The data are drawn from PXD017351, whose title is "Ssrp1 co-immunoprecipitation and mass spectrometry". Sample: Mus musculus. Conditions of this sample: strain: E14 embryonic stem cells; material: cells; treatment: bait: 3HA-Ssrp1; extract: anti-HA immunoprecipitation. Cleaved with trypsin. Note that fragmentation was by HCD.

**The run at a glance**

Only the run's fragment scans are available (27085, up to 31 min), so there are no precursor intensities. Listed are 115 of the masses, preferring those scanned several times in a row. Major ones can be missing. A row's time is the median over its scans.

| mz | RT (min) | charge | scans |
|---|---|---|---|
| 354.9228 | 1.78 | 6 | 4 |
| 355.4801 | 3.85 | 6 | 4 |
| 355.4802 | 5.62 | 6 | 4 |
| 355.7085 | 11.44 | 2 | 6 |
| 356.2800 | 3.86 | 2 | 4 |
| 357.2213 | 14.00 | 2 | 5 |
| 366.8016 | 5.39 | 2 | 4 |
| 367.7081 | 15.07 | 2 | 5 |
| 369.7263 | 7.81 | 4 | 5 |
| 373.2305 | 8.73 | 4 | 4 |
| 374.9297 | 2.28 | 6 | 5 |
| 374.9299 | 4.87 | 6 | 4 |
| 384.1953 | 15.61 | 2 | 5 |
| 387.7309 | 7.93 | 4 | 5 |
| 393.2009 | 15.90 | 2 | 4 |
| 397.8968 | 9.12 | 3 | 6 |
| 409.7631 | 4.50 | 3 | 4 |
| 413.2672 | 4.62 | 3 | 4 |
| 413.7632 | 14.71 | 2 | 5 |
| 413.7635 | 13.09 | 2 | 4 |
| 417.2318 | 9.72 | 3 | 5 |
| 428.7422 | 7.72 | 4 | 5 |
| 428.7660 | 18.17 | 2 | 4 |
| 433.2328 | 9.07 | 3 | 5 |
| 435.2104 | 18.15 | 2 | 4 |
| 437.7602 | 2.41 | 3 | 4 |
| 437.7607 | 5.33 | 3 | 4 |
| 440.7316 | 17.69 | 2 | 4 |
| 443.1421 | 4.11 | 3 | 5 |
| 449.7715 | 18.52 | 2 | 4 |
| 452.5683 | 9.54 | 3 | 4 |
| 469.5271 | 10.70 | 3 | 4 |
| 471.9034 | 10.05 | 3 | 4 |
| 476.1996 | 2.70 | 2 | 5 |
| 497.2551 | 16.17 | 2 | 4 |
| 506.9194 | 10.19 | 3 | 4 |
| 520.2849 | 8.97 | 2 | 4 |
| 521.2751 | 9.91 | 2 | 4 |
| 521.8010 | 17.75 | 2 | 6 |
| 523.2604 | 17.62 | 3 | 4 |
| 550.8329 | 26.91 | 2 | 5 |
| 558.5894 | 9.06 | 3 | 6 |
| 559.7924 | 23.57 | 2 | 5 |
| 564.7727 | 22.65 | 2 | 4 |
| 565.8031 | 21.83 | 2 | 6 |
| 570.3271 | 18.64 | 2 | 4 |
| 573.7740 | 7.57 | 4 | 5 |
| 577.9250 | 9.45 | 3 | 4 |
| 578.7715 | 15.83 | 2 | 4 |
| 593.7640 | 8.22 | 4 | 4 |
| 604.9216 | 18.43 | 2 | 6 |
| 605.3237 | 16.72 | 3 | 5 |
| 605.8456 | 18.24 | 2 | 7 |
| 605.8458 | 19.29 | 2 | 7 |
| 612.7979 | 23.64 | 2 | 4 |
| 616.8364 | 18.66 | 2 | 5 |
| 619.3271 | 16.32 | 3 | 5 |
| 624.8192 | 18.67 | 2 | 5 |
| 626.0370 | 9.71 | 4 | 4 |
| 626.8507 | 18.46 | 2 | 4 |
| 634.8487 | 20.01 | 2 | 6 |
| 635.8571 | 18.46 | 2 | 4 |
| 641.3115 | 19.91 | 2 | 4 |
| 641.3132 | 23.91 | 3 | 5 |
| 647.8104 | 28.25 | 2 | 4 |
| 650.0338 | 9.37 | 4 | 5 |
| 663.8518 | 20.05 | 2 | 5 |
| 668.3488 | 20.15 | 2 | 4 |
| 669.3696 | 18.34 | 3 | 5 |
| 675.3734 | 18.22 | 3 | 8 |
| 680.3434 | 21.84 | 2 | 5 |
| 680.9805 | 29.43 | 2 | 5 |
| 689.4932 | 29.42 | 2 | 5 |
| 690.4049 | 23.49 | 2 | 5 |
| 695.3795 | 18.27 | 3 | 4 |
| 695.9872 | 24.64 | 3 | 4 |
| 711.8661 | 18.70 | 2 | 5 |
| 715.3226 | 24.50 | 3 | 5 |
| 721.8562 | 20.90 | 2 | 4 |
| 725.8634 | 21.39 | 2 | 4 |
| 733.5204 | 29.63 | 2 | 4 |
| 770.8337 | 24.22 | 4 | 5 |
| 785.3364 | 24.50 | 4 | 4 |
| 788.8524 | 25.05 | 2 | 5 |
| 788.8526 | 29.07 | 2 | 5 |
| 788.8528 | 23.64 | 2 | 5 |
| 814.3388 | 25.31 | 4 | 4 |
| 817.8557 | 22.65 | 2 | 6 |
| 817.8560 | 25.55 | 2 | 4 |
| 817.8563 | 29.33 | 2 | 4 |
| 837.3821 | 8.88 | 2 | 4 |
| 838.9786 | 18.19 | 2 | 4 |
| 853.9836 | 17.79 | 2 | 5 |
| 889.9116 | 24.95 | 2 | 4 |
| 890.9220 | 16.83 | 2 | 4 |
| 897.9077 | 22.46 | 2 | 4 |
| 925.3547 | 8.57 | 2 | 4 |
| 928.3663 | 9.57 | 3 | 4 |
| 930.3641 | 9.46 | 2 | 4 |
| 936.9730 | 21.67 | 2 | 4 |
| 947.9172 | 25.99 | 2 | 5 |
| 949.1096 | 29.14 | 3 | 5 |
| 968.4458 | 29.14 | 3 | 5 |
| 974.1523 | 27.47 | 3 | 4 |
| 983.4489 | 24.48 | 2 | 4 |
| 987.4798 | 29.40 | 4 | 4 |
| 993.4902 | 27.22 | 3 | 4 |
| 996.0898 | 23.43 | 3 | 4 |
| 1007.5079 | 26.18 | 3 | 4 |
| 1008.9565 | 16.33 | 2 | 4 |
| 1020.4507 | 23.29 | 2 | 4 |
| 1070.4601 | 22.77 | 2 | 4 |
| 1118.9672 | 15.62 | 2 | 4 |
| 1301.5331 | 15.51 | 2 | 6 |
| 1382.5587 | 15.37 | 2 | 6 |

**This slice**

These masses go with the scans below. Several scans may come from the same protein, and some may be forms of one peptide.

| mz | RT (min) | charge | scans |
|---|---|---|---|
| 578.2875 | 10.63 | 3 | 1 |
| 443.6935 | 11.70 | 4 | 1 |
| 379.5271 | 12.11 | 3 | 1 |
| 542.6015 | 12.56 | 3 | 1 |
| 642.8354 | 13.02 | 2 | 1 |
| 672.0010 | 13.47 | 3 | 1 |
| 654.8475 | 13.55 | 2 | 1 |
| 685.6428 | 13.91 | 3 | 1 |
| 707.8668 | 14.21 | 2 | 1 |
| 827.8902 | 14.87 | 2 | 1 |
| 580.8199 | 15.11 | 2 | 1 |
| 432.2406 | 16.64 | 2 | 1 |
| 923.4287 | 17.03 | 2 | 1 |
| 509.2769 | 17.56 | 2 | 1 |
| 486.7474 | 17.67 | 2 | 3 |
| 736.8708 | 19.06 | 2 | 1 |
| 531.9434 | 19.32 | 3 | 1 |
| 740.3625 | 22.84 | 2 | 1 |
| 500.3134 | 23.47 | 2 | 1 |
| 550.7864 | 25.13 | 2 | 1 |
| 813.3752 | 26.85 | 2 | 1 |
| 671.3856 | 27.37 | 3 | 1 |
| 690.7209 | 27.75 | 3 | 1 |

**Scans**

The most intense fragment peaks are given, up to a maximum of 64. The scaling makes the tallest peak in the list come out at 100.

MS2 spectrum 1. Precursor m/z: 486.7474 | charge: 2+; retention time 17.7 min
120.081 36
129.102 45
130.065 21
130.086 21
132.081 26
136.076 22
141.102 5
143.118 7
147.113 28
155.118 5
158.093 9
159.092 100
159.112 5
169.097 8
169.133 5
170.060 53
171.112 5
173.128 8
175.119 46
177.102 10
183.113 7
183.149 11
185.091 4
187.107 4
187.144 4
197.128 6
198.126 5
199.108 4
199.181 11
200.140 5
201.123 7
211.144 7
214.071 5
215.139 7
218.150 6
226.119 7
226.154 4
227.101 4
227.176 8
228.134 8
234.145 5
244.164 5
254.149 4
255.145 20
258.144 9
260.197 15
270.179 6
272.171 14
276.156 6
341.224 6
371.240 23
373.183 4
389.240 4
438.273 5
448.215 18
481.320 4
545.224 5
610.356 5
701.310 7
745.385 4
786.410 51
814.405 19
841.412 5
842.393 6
Fragment annotation: nothing assigned
Potential peptides: unassigned

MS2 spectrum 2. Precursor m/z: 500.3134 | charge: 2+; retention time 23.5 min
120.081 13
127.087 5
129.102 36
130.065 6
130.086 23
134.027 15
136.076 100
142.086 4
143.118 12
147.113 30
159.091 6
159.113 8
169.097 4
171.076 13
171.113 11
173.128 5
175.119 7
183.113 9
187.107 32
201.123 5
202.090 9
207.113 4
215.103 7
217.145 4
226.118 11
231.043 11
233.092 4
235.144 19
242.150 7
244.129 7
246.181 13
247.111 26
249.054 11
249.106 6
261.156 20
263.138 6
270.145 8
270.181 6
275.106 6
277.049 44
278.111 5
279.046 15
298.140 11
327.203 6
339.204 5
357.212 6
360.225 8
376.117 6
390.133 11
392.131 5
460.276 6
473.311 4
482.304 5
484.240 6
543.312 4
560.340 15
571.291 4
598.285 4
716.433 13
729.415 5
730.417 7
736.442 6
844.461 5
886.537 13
Fragment annotation:
- y1-H2O, 129.102
- y1-NH3, 130.086
- a2, 143.118
- y1, 147.113
- b2, 171.113
- y2-NH3, 244.129
- y2, 261.156
- int GLK[Formyl], 327.203
- int LK[Formyl]S-H2O, 339.204
- int LK[Formyl]S, 357.212
- y3, 360.225
- y4, 473.311
- y5-NH3, 543.312
- y5, 560.340
- y6, 716.433
- y8, 886.537
Potential peptides:
  LGLK[Formyl]SLVNK (fairly confident)

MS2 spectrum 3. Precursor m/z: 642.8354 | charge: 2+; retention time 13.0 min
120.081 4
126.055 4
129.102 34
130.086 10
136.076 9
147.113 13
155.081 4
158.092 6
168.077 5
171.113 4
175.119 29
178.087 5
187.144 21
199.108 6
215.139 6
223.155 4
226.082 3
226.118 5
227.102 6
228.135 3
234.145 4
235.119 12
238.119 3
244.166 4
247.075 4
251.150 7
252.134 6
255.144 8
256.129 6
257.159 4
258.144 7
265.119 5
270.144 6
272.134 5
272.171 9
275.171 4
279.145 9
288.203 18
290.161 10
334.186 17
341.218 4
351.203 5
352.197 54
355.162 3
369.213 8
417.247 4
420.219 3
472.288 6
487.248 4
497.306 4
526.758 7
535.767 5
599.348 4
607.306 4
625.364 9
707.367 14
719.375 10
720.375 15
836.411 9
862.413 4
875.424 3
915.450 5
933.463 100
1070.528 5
Fragment annotation:
- y1-NH3, 158.092
- y1, 175.119
- a2, 187.144
- int PE-CO, 199.108
- b2, 215.139
- int IH-CO, 223.155
- int PE, 227.102
- int HP, 235.119
- int IH, 251.150
- b3-H2O, 334.186
- b3, 352.197
- y4, 420.219
- y10-H2O 2+, 526.758
- y10 2+, 535.767
- y7, 707.367
- y8, 836.411
- y9-H2O, 915.450
- y9, 933.463
- y10, 1070.528
Potential peptides:
  TIHPESSISASR (fairly confident)

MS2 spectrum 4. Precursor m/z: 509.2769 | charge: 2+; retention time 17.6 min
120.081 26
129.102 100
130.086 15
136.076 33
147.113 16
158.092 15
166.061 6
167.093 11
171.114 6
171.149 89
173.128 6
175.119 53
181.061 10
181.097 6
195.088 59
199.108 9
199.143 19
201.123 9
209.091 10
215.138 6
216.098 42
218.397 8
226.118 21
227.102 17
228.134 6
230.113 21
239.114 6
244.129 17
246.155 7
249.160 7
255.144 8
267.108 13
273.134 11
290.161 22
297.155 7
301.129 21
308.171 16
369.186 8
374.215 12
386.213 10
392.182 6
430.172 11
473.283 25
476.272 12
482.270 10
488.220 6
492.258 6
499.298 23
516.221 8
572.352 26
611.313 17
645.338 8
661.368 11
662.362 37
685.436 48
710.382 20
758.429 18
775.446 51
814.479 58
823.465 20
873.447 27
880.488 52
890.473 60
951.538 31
Fragment annotation:
- imm. F, 120.081
- y1-NH3, 158.092
- a2, 167.093
- y1, 175.119
- b2, 195.088
- b3-H2O, 290.161
- y5-H2O 2+, 297.155
- b3, 308.171
- y4-H2O, 492.258
- y5, 611.313
- y6, 710.382
- y7, 823.465
- y8, 880.488
Potential peptides:
  HGLVTFSTR (confident)

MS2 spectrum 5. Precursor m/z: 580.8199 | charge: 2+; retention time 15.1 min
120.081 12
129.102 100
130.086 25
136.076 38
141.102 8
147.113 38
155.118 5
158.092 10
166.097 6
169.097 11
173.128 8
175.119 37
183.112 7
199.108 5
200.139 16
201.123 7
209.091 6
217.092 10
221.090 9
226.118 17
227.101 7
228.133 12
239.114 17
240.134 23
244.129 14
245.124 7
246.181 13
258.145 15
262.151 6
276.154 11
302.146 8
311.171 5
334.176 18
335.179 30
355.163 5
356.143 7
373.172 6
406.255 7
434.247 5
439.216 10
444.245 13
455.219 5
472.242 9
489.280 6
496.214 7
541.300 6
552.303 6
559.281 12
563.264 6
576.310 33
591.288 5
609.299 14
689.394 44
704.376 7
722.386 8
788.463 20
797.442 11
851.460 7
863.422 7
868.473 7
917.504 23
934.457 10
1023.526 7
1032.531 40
Fragment annotation:
- y1-NH3, 158.092
- y1, 175.119
- b2-H2O, 226.118
- b2-NH3, 227.101
- b2, 244.129
- y2-NH3, 245.124
- y2, 262.151
- b3-H2O, 355.163
- b3-NH3, 356.143
- b3, 373.172
- a4, 444.245
- b4, 472.242
- y4, 489.280
- y5-NH3, 559.281
- y5, 576.310
- y6, 689.394
- y7, 788.463
- y8, 917.504
- y9, 1032.531
Potential peptides:
  KDEVISNLSR (confident)

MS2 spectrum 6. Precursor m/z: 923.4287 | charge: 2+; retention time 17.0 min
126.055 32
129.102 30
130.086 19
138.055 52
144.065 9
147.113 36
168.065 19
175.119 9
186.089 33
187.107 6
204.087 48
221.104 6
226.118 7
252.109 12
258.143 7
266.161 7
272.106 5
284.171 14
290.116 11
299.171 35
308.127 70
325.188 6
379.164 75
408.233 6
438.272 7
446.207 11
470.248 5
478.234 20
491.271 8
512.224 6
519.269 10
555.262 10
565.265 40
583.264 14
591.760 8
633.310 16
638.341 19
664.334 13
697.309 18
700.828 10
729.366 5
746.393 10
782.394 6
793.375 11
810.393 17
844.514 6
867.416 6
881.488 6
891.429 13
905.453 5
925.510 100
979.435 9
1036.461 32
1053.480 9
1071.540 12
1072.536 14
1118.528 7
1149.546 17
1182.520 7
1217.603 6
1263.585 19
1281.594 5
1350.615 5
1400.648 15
Fragment annotation:
- y1-H2O, 129.102
- y1-NH3, 130.086
- y1, 147.113
- b2, 186.089
- int VS, 187.107
- int HN, 252.109
- int SVA, 258.143
- y2-H2O, 290.116
- b3, 299.171
- y2, 308.127
- y3, 379.164
- b4, 446.207
- y4, 478.234
- b5-CH4SO, 519.269
- y5, 565.265
- b5, 583.264
- b11 2+, 591.760
- b6-CH4SO, 633.310
- y6, 664.334
- b6, 697.309
- y13 2+, 700.828
- b7-CH4SO, 746.393
- a7, 782.394
- y7, 793.375
- b7, 810.393
- b8, 867.416
- precursor-CH4SO 2+, 891.429
- y9, 979.435
- y10, 1036.461
- b10, 1053.480
- b11-CH4SO, 1118.528
- y11, 1149.546
- b11, 1182.520
- y12, 1263.585
- b12, 1281.594
- b13-H2O, 1350.615
- y13, 1400.648
Potential peptides:
  ANLM[+15.9949]HNLGGEEVSVAC[+58.0055]K (fairly confident)

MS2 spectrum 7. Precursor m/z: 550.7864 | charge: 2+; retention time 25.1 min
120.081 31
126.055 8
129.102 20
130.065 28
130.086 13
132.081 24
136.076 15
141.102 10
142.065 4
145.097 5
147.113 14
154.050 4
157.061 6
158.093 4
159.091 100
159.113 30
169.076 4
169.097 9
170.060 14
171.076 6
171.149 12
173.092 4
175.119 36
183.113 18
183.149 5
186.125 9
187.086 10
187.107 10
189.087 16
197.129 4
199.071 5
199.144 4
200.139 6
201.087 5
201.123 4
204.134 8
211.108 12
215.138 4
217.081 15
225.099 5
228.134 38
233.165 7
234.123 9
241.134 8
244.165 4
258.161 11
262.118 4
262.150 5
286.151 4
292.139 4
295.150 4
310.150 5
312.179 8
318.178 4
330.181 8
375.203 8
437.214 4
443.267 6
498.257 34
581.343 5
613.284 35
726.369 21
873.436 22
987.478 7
Fragment annotation:
- imm. F, 120.081
- y1-NH3, 158.093
- imm. W, 159.091
- y1, 175.119
- a2, 200.139
- b2-NH3, 211.108
- b2, 228.134
- int NF-CO, 234.123
- int NF, 262.118
- y2-NH3, 295.150
- y2, 312.179
- b3, 375.203
- y3, 498.257
- y4, 613.284
- y5, 726.369
- y6, 873.436
- y7, 987.478
Potential peptides:
  LNFIDWHR (confident)

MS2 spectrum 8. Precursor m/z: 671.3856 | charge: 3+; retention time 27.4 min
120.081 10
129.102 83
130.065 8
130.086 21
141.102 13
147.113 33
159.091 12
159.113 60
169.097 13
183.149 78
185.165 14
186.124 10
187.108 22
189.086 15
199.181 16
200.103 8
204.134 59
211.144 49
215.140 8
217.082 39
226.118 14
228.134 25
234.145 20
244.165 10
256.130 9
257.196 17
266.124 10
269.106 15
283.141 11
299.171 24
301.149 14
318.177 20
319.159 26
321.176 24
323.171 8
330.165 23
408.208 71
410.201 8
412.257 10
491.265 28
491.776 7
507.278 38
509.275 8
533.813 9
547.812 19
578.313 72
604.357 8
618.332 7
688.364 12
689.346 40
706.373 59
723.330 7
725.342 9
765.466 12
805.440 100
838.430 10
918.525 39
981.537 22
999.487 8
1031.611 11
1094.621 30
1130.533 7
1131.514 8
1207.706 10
Fragment annotation:
- b2 2+, 129.102
- y1-NH3, 130.086
- int PA-CO, 141.102
- y1, 147.113
- int SV-CO, 159.113
- int PA, 169.097
- int SV, 187.108
- int SE-CO, 189.086
- int QA, 200.103
- int SE, 217.082
- int PAG, 226.118
- int VQ, 228.134
- y2, 234.145
- b2, 257.196
- int VQA, 299.171
- y3, 321.176
- int PAGP, 323.171
- int SEL, 330.165
- y4, 408.208
- int PAGPS, 410.201
- int IVQA, 412.257
- b10 2+, 491.265
- y5, 507.278
- int PAGPSV, 509.275
- b11 2+, 547.812
- y6, 578.313
- b12 2+, 604.357
- y7-H2O, 688.364
- y7-NH3, 689.346
- y7, 706.373
- b8, 765.466
- y8, 805.440
- y9, 918.525
- b10, 981.537
- y10, 1031.611
- b11, 1094.621
- b12, 1207.706
Potential peptides:
  KKPAGPSVSELIVQAVSSSK (confident)

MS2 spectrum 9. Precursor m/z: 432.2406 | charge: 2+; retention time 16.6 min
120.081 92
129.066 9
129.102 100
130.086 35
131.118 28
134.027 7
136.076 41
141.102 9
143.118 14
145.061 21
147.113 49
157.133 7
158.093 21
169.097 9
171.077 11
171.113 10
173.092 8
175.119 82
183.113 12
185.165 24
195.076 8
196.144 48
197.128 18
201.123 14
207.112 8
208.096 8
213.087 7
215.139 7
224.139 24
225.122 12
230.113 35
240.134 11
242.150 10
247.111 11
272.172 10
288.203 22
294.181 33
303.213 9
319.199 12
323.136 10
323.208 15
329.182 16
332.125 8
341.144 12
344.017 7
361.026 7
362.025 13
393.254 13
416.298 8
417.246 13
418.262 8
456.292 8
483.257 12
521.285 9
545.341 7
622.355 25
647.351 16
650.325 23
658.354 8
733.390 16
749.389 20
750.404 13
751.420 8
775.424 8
Fragment annotation:
- y1-H2O, 129.102
- y1-NH3, 130.086
- a2, 143.118
- y1, 147.113
- b2, 171.113
- y2-NH3, 201.123
- y3, 319.199
- b3, 332.125
- y4, 418.262
- y7, 749.389
Potential peptides:
  IGC[+58.0055]IVTAK at M+1 (fairly confident)

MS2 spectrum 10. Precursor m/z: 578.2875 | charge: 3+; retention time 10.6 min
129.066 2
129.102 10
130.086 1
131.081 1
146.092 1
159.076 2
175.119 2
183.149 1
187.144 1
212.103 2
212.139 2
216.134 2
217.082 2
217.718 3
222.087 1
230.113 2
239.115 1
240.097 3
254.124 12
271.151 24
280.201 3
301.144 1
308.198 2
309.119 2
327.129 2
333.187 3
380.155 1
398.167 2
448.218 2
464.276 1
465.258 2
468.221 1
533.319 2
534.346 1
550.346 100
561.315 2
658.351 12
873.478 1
Fragment annotation:
- y1, 175.119
- b2-H2O, 239.115
- b2-NH3, 240.097
- b3-NH3, 327.129
- y3, 333.187
- b4-NH3, 398.167
- y4, 448.218
- b5-H2O, 468.221
- y6, 658.351
- y8, 873.478
Potential peptides:
  QQSAAASTDSKPIDASR (fairly confident)

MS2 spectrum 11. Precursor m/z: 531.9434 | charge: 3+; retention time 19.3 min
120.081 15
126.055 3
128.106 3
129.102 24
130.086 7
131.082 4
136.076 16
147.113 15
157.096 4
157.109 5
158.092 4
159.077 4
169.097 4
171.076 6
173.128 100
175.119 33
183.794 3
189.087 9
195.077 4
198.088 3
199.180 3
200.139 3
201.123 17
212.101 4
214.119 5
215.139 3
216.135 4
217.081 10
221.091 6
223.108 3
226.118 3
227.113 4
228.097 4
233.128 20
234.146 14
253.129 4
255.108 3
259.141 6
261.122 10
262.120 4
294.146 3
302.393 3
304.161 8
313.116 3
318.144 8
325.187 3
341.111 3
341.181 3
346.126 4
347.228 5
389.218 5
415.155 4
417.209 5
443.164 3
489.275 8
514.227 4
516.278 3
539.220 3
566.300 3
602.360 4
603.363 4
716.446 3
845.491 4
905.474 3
Fragment annotation: nothing assigned
Potential peptides: unknown

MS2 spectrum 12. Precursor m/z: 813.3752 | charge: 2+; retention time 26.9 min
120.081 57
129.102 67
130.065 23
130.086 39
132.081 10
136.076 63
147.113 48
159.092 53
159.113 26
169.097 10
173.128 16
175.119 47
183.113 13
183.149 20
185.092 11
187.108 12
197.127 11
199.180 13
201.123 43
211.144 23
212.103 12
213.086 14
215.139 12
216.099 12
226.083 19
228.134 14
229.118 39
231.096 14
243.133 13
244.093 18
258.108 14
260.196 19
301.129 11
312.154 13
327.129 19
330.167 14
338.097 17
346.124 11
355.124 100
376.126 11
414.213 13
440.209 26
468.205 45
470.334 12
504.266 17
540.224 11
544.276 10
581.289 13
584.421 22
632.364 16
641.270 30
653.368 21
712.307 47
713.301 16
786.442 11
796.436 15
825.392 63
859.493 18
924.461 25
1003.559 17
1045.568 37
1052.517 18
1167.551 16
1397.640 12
Fragment annotation:
- imm. F, 120.081
- y1, 175.119
- a2, 201.123
- b2, 229.118
- b3-H2O, 312.154
- b3, 330.167
- int TED, 346.124
- y3-NH3, 376.126
- y4, 540.224
- y5, 641.270
- y6, 712.307
- y7, 825.392
- y8, 924.461
- y9, 1052.517
- y10, 1167.551
- y12, 1397.640
Potential peptides:
  VETEDQVLATFC[+58.0055]GR (fairly confident)

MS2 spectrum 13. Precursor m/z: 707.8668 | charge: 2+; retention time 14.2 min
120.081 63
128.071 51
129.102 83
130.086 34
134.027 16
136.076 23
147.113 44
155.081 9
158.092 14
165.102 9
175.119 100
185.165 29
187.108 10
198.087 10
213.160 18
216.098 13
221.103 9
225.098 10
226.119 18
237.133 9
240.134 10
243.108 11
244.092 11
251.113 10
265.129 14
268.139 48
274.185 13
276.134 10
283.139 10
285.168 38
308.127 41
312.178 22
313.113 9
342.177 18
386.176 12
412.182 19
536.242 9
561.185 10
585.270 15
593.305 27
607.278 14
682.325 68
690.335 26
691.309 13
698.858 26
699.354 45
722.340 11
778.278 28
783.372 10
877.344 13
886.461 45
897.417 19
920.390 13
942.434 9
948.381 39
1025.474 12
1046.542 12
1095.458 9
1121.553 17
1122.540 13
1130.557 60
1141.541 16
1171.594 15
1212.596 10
Fragment annotation:
- y1-NH3, 158.092
- y1, 175.119
- b2-NH3, 268.139
- y2, 274.185
- int PGQ, 283.139
- b2, 285.168
- y4, 536.242
- y5, 607.278
- precursor-H2O 2+, 698.858
- precursor-NH3 2+, 699.354
- y10, 1130.557
- b10, 1141.541
Potential peptides:
  QRPGQQIATC[+58.0055]VR (fairly confident)

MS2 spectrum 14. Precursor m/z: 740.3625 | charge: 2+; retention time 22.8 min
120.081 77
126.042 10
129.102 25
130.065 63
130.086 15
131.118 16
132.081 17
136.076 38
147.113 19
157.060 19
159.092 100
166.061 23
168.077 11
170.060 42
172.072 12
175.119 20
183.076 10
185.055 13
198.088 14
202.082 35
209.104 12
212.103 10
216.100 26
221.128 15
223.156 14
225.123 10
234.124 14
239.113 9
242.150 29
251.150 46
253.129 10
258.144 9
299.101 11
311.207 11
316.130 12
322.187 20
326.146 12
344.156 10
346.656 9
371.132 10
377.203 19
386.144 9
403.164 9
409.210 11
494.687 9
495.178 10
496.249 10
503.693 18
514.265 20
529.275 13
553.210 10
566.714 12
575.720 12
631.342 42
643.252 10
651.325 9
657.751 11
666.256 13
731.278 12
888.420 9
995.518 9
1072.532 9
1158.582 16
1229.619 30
Fragment annotation:
- imm. F, 120.081
- y1-H2O, 129.102
- y1-NH3, 130.086
- y1, 147.113
- b2-NH3, 225.123
- b2, 242.150
- b3-NH3, 386.144
- b3, 403.164
- y6, 631.342
Potential peptides:
  LQC[+58.0055]FALDPQTSAK (fairly confident)

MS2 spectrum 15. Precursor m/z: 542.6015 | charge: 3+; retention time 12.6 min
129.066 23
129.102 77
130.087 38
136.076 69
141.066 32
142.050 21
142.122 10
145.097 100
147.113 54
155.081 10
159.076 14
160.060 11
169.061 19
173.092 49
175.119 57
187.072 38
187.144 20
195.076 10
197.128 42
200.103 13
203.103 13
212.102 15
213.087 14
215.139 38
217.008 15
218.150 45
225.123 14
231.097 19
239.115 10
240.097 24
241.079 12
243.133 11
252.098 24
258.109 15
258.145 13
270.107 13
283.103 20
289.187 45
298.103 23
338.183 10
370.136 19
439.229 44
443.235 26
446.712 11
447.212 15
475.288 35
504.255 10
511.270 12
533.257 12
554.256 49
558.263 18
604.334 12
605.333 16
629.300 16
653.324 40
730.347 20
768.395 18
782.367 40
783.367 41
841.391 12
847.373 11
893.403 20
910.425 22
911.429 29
Fragment annotation:
- y1, 175.119
- a2, 187.144
- b2-H2O, 197.128
- b2, 215.139
- y4, 511.270
- y7, 841.391
Potential peptides:
  ITELEAQNSEHQAR (fairly confident)

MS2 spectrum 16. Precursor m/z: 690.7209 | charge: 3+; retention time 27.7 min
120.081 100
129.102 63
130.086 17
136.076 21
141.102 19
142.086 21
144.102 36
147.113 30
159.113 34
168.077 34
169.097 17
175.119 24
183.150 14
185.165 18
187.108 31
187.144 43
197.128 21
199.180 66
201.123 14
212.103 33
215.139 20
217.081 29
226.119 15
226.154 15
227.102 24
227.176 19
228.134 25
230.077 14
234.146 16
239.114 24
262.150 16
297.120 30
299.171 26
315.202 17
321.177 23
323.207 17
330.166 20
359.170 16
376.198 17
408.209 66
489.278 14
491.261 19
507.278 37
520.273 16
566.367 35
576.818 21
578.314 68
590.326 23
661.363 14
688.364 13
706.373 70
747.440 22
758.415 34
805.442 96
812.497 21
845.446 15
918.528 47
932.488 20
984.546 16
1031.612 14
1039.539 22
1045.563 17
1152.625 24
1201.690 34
Compared with scan 8, this peptide measures about 58.01 Da heavier. Recurring here: that scan's y3, y4, y5, y6, y7, y8, y9 and y10. Shifted by that mass, divided by the ion's charge: that scan's b2 to 315.202, b10 to 1039.539, b10 2+ to 520.273, b11 to 1152.625, b11 2+ to 576.818.
Fragment annotation:
- y1-H2O, 129.102
- y1-NH3, 130.086
- y1, 147.113
- a1, 159.113
- int PAG, 226.119
- y2, 234.146
- b5-NH3 2+, 262.150
- int VQA, 299.171
- b2, 315.202
- y3, 321.177
- int SEL, 330.166
- y4, 408.209
- y5, 507.278
- b10 2+, 520.273
- b11 2+, 576.818
- y6, 578.314
- y7-H2O, 688.364
- y7, 706.373
- y8, 805.442
- y9, 918.528
- y10, 1031.612
- b10, 1039.539
- b11, 1152.625
Potential peptides:
  K[Carboxymethyl]KPAGPSVSELIVQAVSSSK (tentative)
  KK[Carboxymethyl]PAGPSVSELIVQAVSSSK (doubtful)

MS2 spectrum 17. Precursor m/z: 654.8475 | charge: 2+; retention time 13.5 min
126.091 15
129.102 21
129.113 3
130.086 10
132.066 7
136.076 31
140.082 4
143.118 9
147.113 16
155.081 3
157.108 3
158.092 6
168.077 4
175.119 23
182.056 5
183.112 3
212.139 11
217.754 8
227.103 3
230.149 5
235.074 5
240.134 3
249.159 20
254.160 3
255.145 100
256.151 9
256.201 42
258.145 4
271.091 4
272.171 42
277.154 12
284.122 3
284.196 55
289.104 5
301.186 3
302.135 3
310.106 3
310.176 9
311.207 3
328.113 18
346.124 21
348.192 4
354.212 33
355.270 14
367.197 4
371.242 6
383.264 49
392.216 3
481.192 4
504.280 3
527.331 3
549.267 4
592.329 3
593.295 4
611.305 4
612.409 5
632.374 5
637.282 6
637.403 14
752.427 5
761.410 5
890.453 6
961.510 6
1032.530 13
Fragment annotation:
- imm. R, 129.113
- imm. Y, 136.076
- y1-H2O, 157.108
- y1-NH3, 158.092
- y1, 175.119
- a2, 249.159
- b2, 277.154
- b3, 348.192
- y4, 504.280
- y5, 632.374
- y6, 761.410
- y7, 890.453
- y8, 961.510
- y9, 1032.530
Potential peptides:
  YLAAEEKETVR (confident)

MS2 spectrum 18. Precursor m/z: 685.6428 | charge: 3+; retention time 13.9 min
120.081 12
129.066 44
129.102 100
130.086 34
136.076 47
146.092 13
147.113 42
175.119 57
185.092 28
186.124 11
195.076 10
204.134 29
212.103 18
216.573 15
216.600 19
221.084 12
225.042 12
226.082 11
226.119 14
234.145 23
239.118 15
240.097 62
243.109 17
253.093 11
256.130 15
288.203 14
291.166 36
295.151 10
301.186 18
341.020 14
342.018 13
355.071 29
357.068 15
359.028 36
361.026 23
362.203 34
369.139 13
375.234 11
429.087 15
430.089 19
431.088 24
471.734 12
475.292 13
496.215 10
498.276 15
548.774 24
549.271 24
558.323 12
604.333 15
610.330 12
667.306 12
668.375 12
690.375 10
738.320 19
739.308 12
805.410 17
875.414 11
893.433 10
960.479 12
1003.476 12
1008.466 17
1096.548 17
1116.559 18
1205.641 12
Fragment annotation:
- y1-H2O, 129.102
- y1-NH3, 130.086
- imm. Y, 136.076
- y1, 147.113
- y2-H2O, 186.124
- y2, 204.134
- b2-NH3, 240.097
- y3, 291.166
- y4, 362.203
- b3-NH3, 369.139
- y5, 475.292
- b4-H2O, 496.215
- y6, 604.333
- b6-H2O, 738.320
- b6-NH3, 739.308
- y8, 893.433
- y9, 1008.466
Potential peptides:
  QQEQNQYQDC[+58.0055]KEIASGK (fairly confident)

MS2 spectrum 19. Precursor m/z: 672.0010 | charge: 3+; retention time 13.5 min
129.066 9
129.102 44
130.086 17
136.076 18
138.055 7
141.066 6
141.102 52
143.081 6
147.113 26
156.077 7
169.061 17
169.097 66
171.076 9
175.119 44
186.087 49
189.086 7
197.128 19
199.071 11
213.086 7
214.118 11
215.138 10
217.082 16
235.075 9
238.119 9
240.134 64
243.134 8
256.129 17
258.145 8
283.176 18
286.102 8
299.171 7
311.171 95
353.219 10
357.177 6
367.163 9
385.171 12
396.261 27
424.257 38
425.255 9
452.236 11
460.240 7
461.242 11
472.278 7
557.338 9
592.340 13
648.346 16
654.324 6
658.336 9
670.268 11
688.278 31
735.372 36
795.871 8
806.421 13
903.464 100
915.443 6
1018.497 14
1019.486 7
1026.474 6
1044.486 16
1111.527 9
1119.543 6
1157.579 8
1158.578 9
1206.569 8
Fragment annotation:
- a2, 141.102
- int AA, 143.081
- b2, 169.097
- int ST-H2O, 171.076
- y1, 175.119
- int ST, 189.086
- int SE-H2O, 199.071
- int DP, 213.086
- int AAA, 214.118
- int SE, 217.082
- int PAS-H2O, 238.119
- b3, 240.134
- int PAS, 256.129
- a4, 283.176
- b4, 311.171
- int AALP, 353.219
- int PASE, 385.171
- a5, 396.261
- b5, 424.257
- y9 2+, 452.236
- b7, 592.340
- y6, 648.346
- y7, 735.372
- y16 2+, 795.871
- y8, 806.421
- y9, 903.464
- y10, 1018.497
- b12, 1111.527
- y11, 1119.543
- y12, 1206.569
Potential peptides:
  PAAALPASESTDPASGSSNKR (confident)

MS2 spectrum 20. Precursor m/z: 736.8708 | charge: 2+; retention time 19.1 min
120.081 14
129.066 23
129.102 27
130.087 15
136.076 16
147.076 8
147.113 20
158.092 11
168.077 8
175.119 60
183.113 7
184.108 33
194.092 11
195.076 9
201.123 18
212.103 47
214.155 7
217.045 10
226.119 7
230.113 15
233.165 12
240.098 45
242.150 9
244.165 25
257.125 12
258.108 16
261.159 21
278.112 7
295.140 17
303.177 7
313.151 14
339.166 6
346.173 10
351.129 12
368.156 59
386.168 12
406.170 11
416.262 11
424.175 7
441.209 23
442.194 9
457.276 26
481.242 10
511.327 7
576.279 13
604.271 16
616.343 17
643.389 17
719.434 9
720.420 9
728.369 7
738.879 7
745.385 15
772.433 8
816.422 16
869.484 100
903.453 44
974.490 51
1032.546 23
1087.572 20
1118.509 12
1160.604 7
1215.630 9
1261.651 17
Fragment annotation:
- y1-NH3, 158.092
- y1, 175.119
- a2, 230.113
- b2-H2O, 240.098
- b2, 258.108
- y2, 303.177
- b3-H2O, 368.156
- b3, 386.168
- y3, 416.262
- b4-H2O, 481.242
- y5, 616.343
- y6, 745.385
- y7, 816.422
- y8, 903.453
- y9, 974.490
- y10, 1087.572
- y11, 1215.630
Potential peptides:
  EQQLASAEAELQR (confident)

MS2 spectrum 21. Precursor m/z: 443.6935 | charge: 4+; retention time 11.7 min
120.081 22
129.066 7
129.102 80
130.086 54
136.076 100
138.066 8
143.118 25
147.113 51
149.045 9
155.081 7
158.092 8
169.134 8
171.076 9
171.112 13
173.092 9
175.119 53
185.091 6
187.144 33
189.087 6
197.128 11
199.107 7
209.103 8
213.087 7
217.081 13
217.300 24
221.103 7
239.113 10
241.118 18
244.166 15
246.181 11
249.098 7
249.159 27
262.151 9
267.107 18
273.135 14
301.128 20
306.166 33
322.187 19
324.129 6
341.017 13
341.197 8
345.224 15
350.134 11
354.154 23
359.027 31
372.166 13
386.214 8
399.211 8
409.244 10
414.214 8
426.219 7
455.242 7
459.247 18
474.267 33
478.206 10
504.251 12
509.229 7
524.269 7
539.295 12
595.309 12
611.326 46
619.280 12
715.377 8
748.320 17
Fragment annotation:
- y1-H2O, 129.102
- y1-NH3, 130.086
- imm. Y, 136.076
- y1, 147.113
- y2, 246.181
- a2, 273.135
- b2, 301.128
- int HAD, 324.129
- int ADY, 350.134
- b3-H2O, 354.154
- b3, 372.166
- y3, 409.244
- int PGHAD, 478.206
- b4, 509.229
- y4, 524.269
- y5, 595.309
Potential peptides:
  HYAHTDC[+58.0055]PGHADYVK (fairly confident)

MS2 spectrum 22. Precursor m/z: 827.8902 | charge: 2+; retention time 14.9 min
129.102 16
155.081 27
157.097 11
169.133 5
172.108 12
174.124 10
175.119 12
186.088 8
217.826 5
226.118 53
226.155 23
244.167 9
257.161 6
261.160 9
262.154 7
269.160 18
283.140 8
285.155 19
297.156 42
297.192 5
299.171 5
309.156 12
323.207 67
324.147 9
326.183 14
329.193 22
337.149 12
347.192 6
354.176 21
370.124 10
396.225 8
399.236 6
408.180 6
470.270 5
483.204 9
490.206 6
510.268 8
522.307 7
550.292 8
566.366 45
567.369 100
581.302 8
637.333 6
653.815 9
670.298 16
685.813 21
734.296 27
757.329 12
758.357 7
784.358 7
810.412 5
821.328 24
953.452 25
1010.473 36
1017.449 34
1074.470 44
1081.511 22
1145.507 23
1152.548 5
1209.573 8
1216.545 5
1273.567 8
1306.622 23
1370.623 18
Fragment annotation:
- a2, 129.102
- b2, 157.097
- y1, 175.119
- int PGA, 226.118
- a3, 257.161
- int GQP, 283.140
- b3, 285.155
- int PGAA, 297.156
- y3, 329.193
- int QPGA, 354.176
- y4, 490.206
- b6, 510.268
- b7, 581.302
- y14-CH4SO 2+, 653.815
- y6-CH4SO, 670.298
- y14 2+, 685.813
- y6, 734.296
- y7-CH4SO, 757.329
- y7, 821.328
- y9-CH4SO, 953.452
- y10-CH4SO, 1010.473
- y9, 1017.449
- y10, 1074.470
- y11-CH4SO, 1081.511
- y11, 1145.507
- y12-CH4SO, 1152.548
- y13-CH4SO, 1209.573
- y12, 1216.545
- y13, 1273.567
- y14-CH4SO, 1306.622
- y14, 1370.623
Potential peptides:
  VGQPGAAGPVSPM[+15.9949]C[+58.0055]PGR (fairly confident)

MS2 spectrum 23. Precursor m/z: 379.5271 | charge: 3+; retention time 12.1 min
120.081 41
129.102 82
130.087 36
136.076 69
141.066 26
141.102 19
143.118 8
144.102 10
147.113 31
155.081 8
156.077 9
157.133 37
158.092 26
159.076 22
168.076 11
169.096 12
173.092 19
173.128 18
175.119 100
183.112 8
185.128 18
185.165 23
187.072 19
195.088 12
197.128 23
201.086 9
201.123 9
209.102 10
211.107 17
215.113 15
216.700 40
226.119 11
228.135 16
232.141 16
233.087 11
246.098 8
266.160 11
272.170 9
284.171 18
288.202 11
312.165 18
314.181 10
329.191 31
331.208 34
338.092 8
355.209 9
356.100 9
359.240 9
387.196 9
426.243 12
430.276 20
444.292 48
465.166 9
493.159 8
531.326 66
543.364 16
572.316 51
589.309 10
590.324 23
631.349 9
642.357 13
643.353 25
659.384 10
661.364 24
Fragment annotation:
- y1-NH3, 158.092
- y1, 175.119
- b2, 195.088
- y2-NH3, 215.113
- y2, 232.141
- y3-NH3, 314.181
- y3, 331.208
- b3-H2O, 338.092
- b3, 356.100
- y4, 444.292
- a4, 465.166
- b4, 493.159
- y5, 543.364
Potential peptides:
  HGC[+58.0055]HTVIVGR (fairly confident)

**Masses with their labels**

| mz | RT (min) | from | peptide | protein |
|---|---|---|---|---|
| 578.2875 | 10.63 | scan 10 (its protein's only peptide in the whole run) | QQSAAASTDSKPIDASR | Aimp1 (rests on one peptide) |
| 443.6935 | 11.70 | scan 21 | HYAHTDC[+58.0055]PGHADYVK | Tufm |
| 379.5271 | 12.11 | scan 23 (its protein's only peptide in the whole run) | HGC[+58.0055]HTVIVGR | Decr2 (rests on one peptide) |
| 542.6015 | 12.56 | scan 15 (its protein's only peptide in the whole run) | ITELEAQNSEHQAR | Pibf1 (rests on one peptide) |
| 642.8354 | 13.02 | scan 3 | TIHPESSISASR | Poc5 |
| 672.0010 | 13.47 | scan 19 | PAAALPASESTDPASGSSNKR | Tent4b |
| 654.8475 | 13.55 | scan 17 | YLAAEEKETVR | Cep120 |
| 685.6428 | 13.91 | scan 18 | QQEQNQYQDC[+58.0055]KEIASGK | Cep120 |
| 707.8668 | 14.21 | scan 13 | QRPGQQIATC[+58.0055]VR | Csde1 |
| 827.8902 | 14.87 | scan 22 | VGQPGAAGPVSPM[+15.9949]C[+58.0055]PGR | Ahsg |
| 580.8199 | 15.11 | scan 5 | KDEVISNLSR | Poc5 |
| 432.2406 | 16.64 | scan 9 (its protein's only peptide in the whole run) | IGC[+58.0055]IVTAK at M+1 | Aimp1 (rests on one peptide) |
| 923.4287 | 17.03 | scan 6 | ANLM[+15.9949]HNLGGEEVSVAC[+58.0055]K | Ahsg |
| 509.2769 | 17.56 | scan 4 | HGLVTFSTR | Masp1 (or a close relative) |
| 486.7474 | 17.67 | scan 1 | no label | - |
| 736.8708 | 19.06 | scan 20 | EQQLASAEAELQR | Cep120 |
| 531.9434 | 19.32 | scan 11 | no label | - |
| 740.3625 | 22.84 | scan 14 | LQC[+58.0055]FALDPQTSAK | Cep120 |
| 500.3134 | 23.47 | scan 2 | LGLK[Formyl]SLVNK | H1-1 |
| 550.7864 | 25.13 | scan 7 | LNFIDWHR | Poc5 |
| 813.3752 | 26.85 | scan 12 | VETEDQVLATFC[+58.0055]GR | Masp1 (or a close relative) |
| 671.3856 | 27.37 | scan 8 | KKPAGPSVSELIVQAVSSSK | H1-1 |
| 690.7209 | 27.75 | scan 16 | K[Carboxymethyl]KPAGPSVSELIVQAVSSSK (uncertain) | H1-1, if the peptide is right |

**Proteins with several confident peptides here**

- Scans 2 and 8: 2 peptides of Histone H1.1 (H1-1, P43275). These scans cover residues 35-54 and 84-92 of its 213 residues. Scan 16 may belong here too.
- Scans 3, 5 and 7: 3 peptides of Centrosomal protein POC5 (Poc5, Q9DBS8). These scans cover residues 167-174, 212-221 and 526-537 of its 558 residues.
- Scans 4 and 12: 2 peptides of Isoform 2 of Mannan-binding lectin serine protease 1 (Masp1, P98064-2). These scans cover residues 85-98 and 380-388 of its 733 residues. Each could also come from a close relative.
- Scans 6 and 22: 2 peptides of Alpha-2-HS-glycoprotein (Ahsg, P29699). These scans cover residues 232-248 and 323-339 of its 345 residues.
- Scans 9 and 10: 2 peptides of Aminoacyl tRNA synthase complex-interacting multifunctional protein 1 (Aimp1, P31230). These scans cover residues 136-152 and 157-164 of its 310 residues.
- Scans 14, 17, 18 and 20: 4 peptides of Centrosomal protein of 120 kDa (Cep120, Q7TSG1). These scans cover residues 77-89, 726-738, 887-897 and 915-931 of its 988 residues.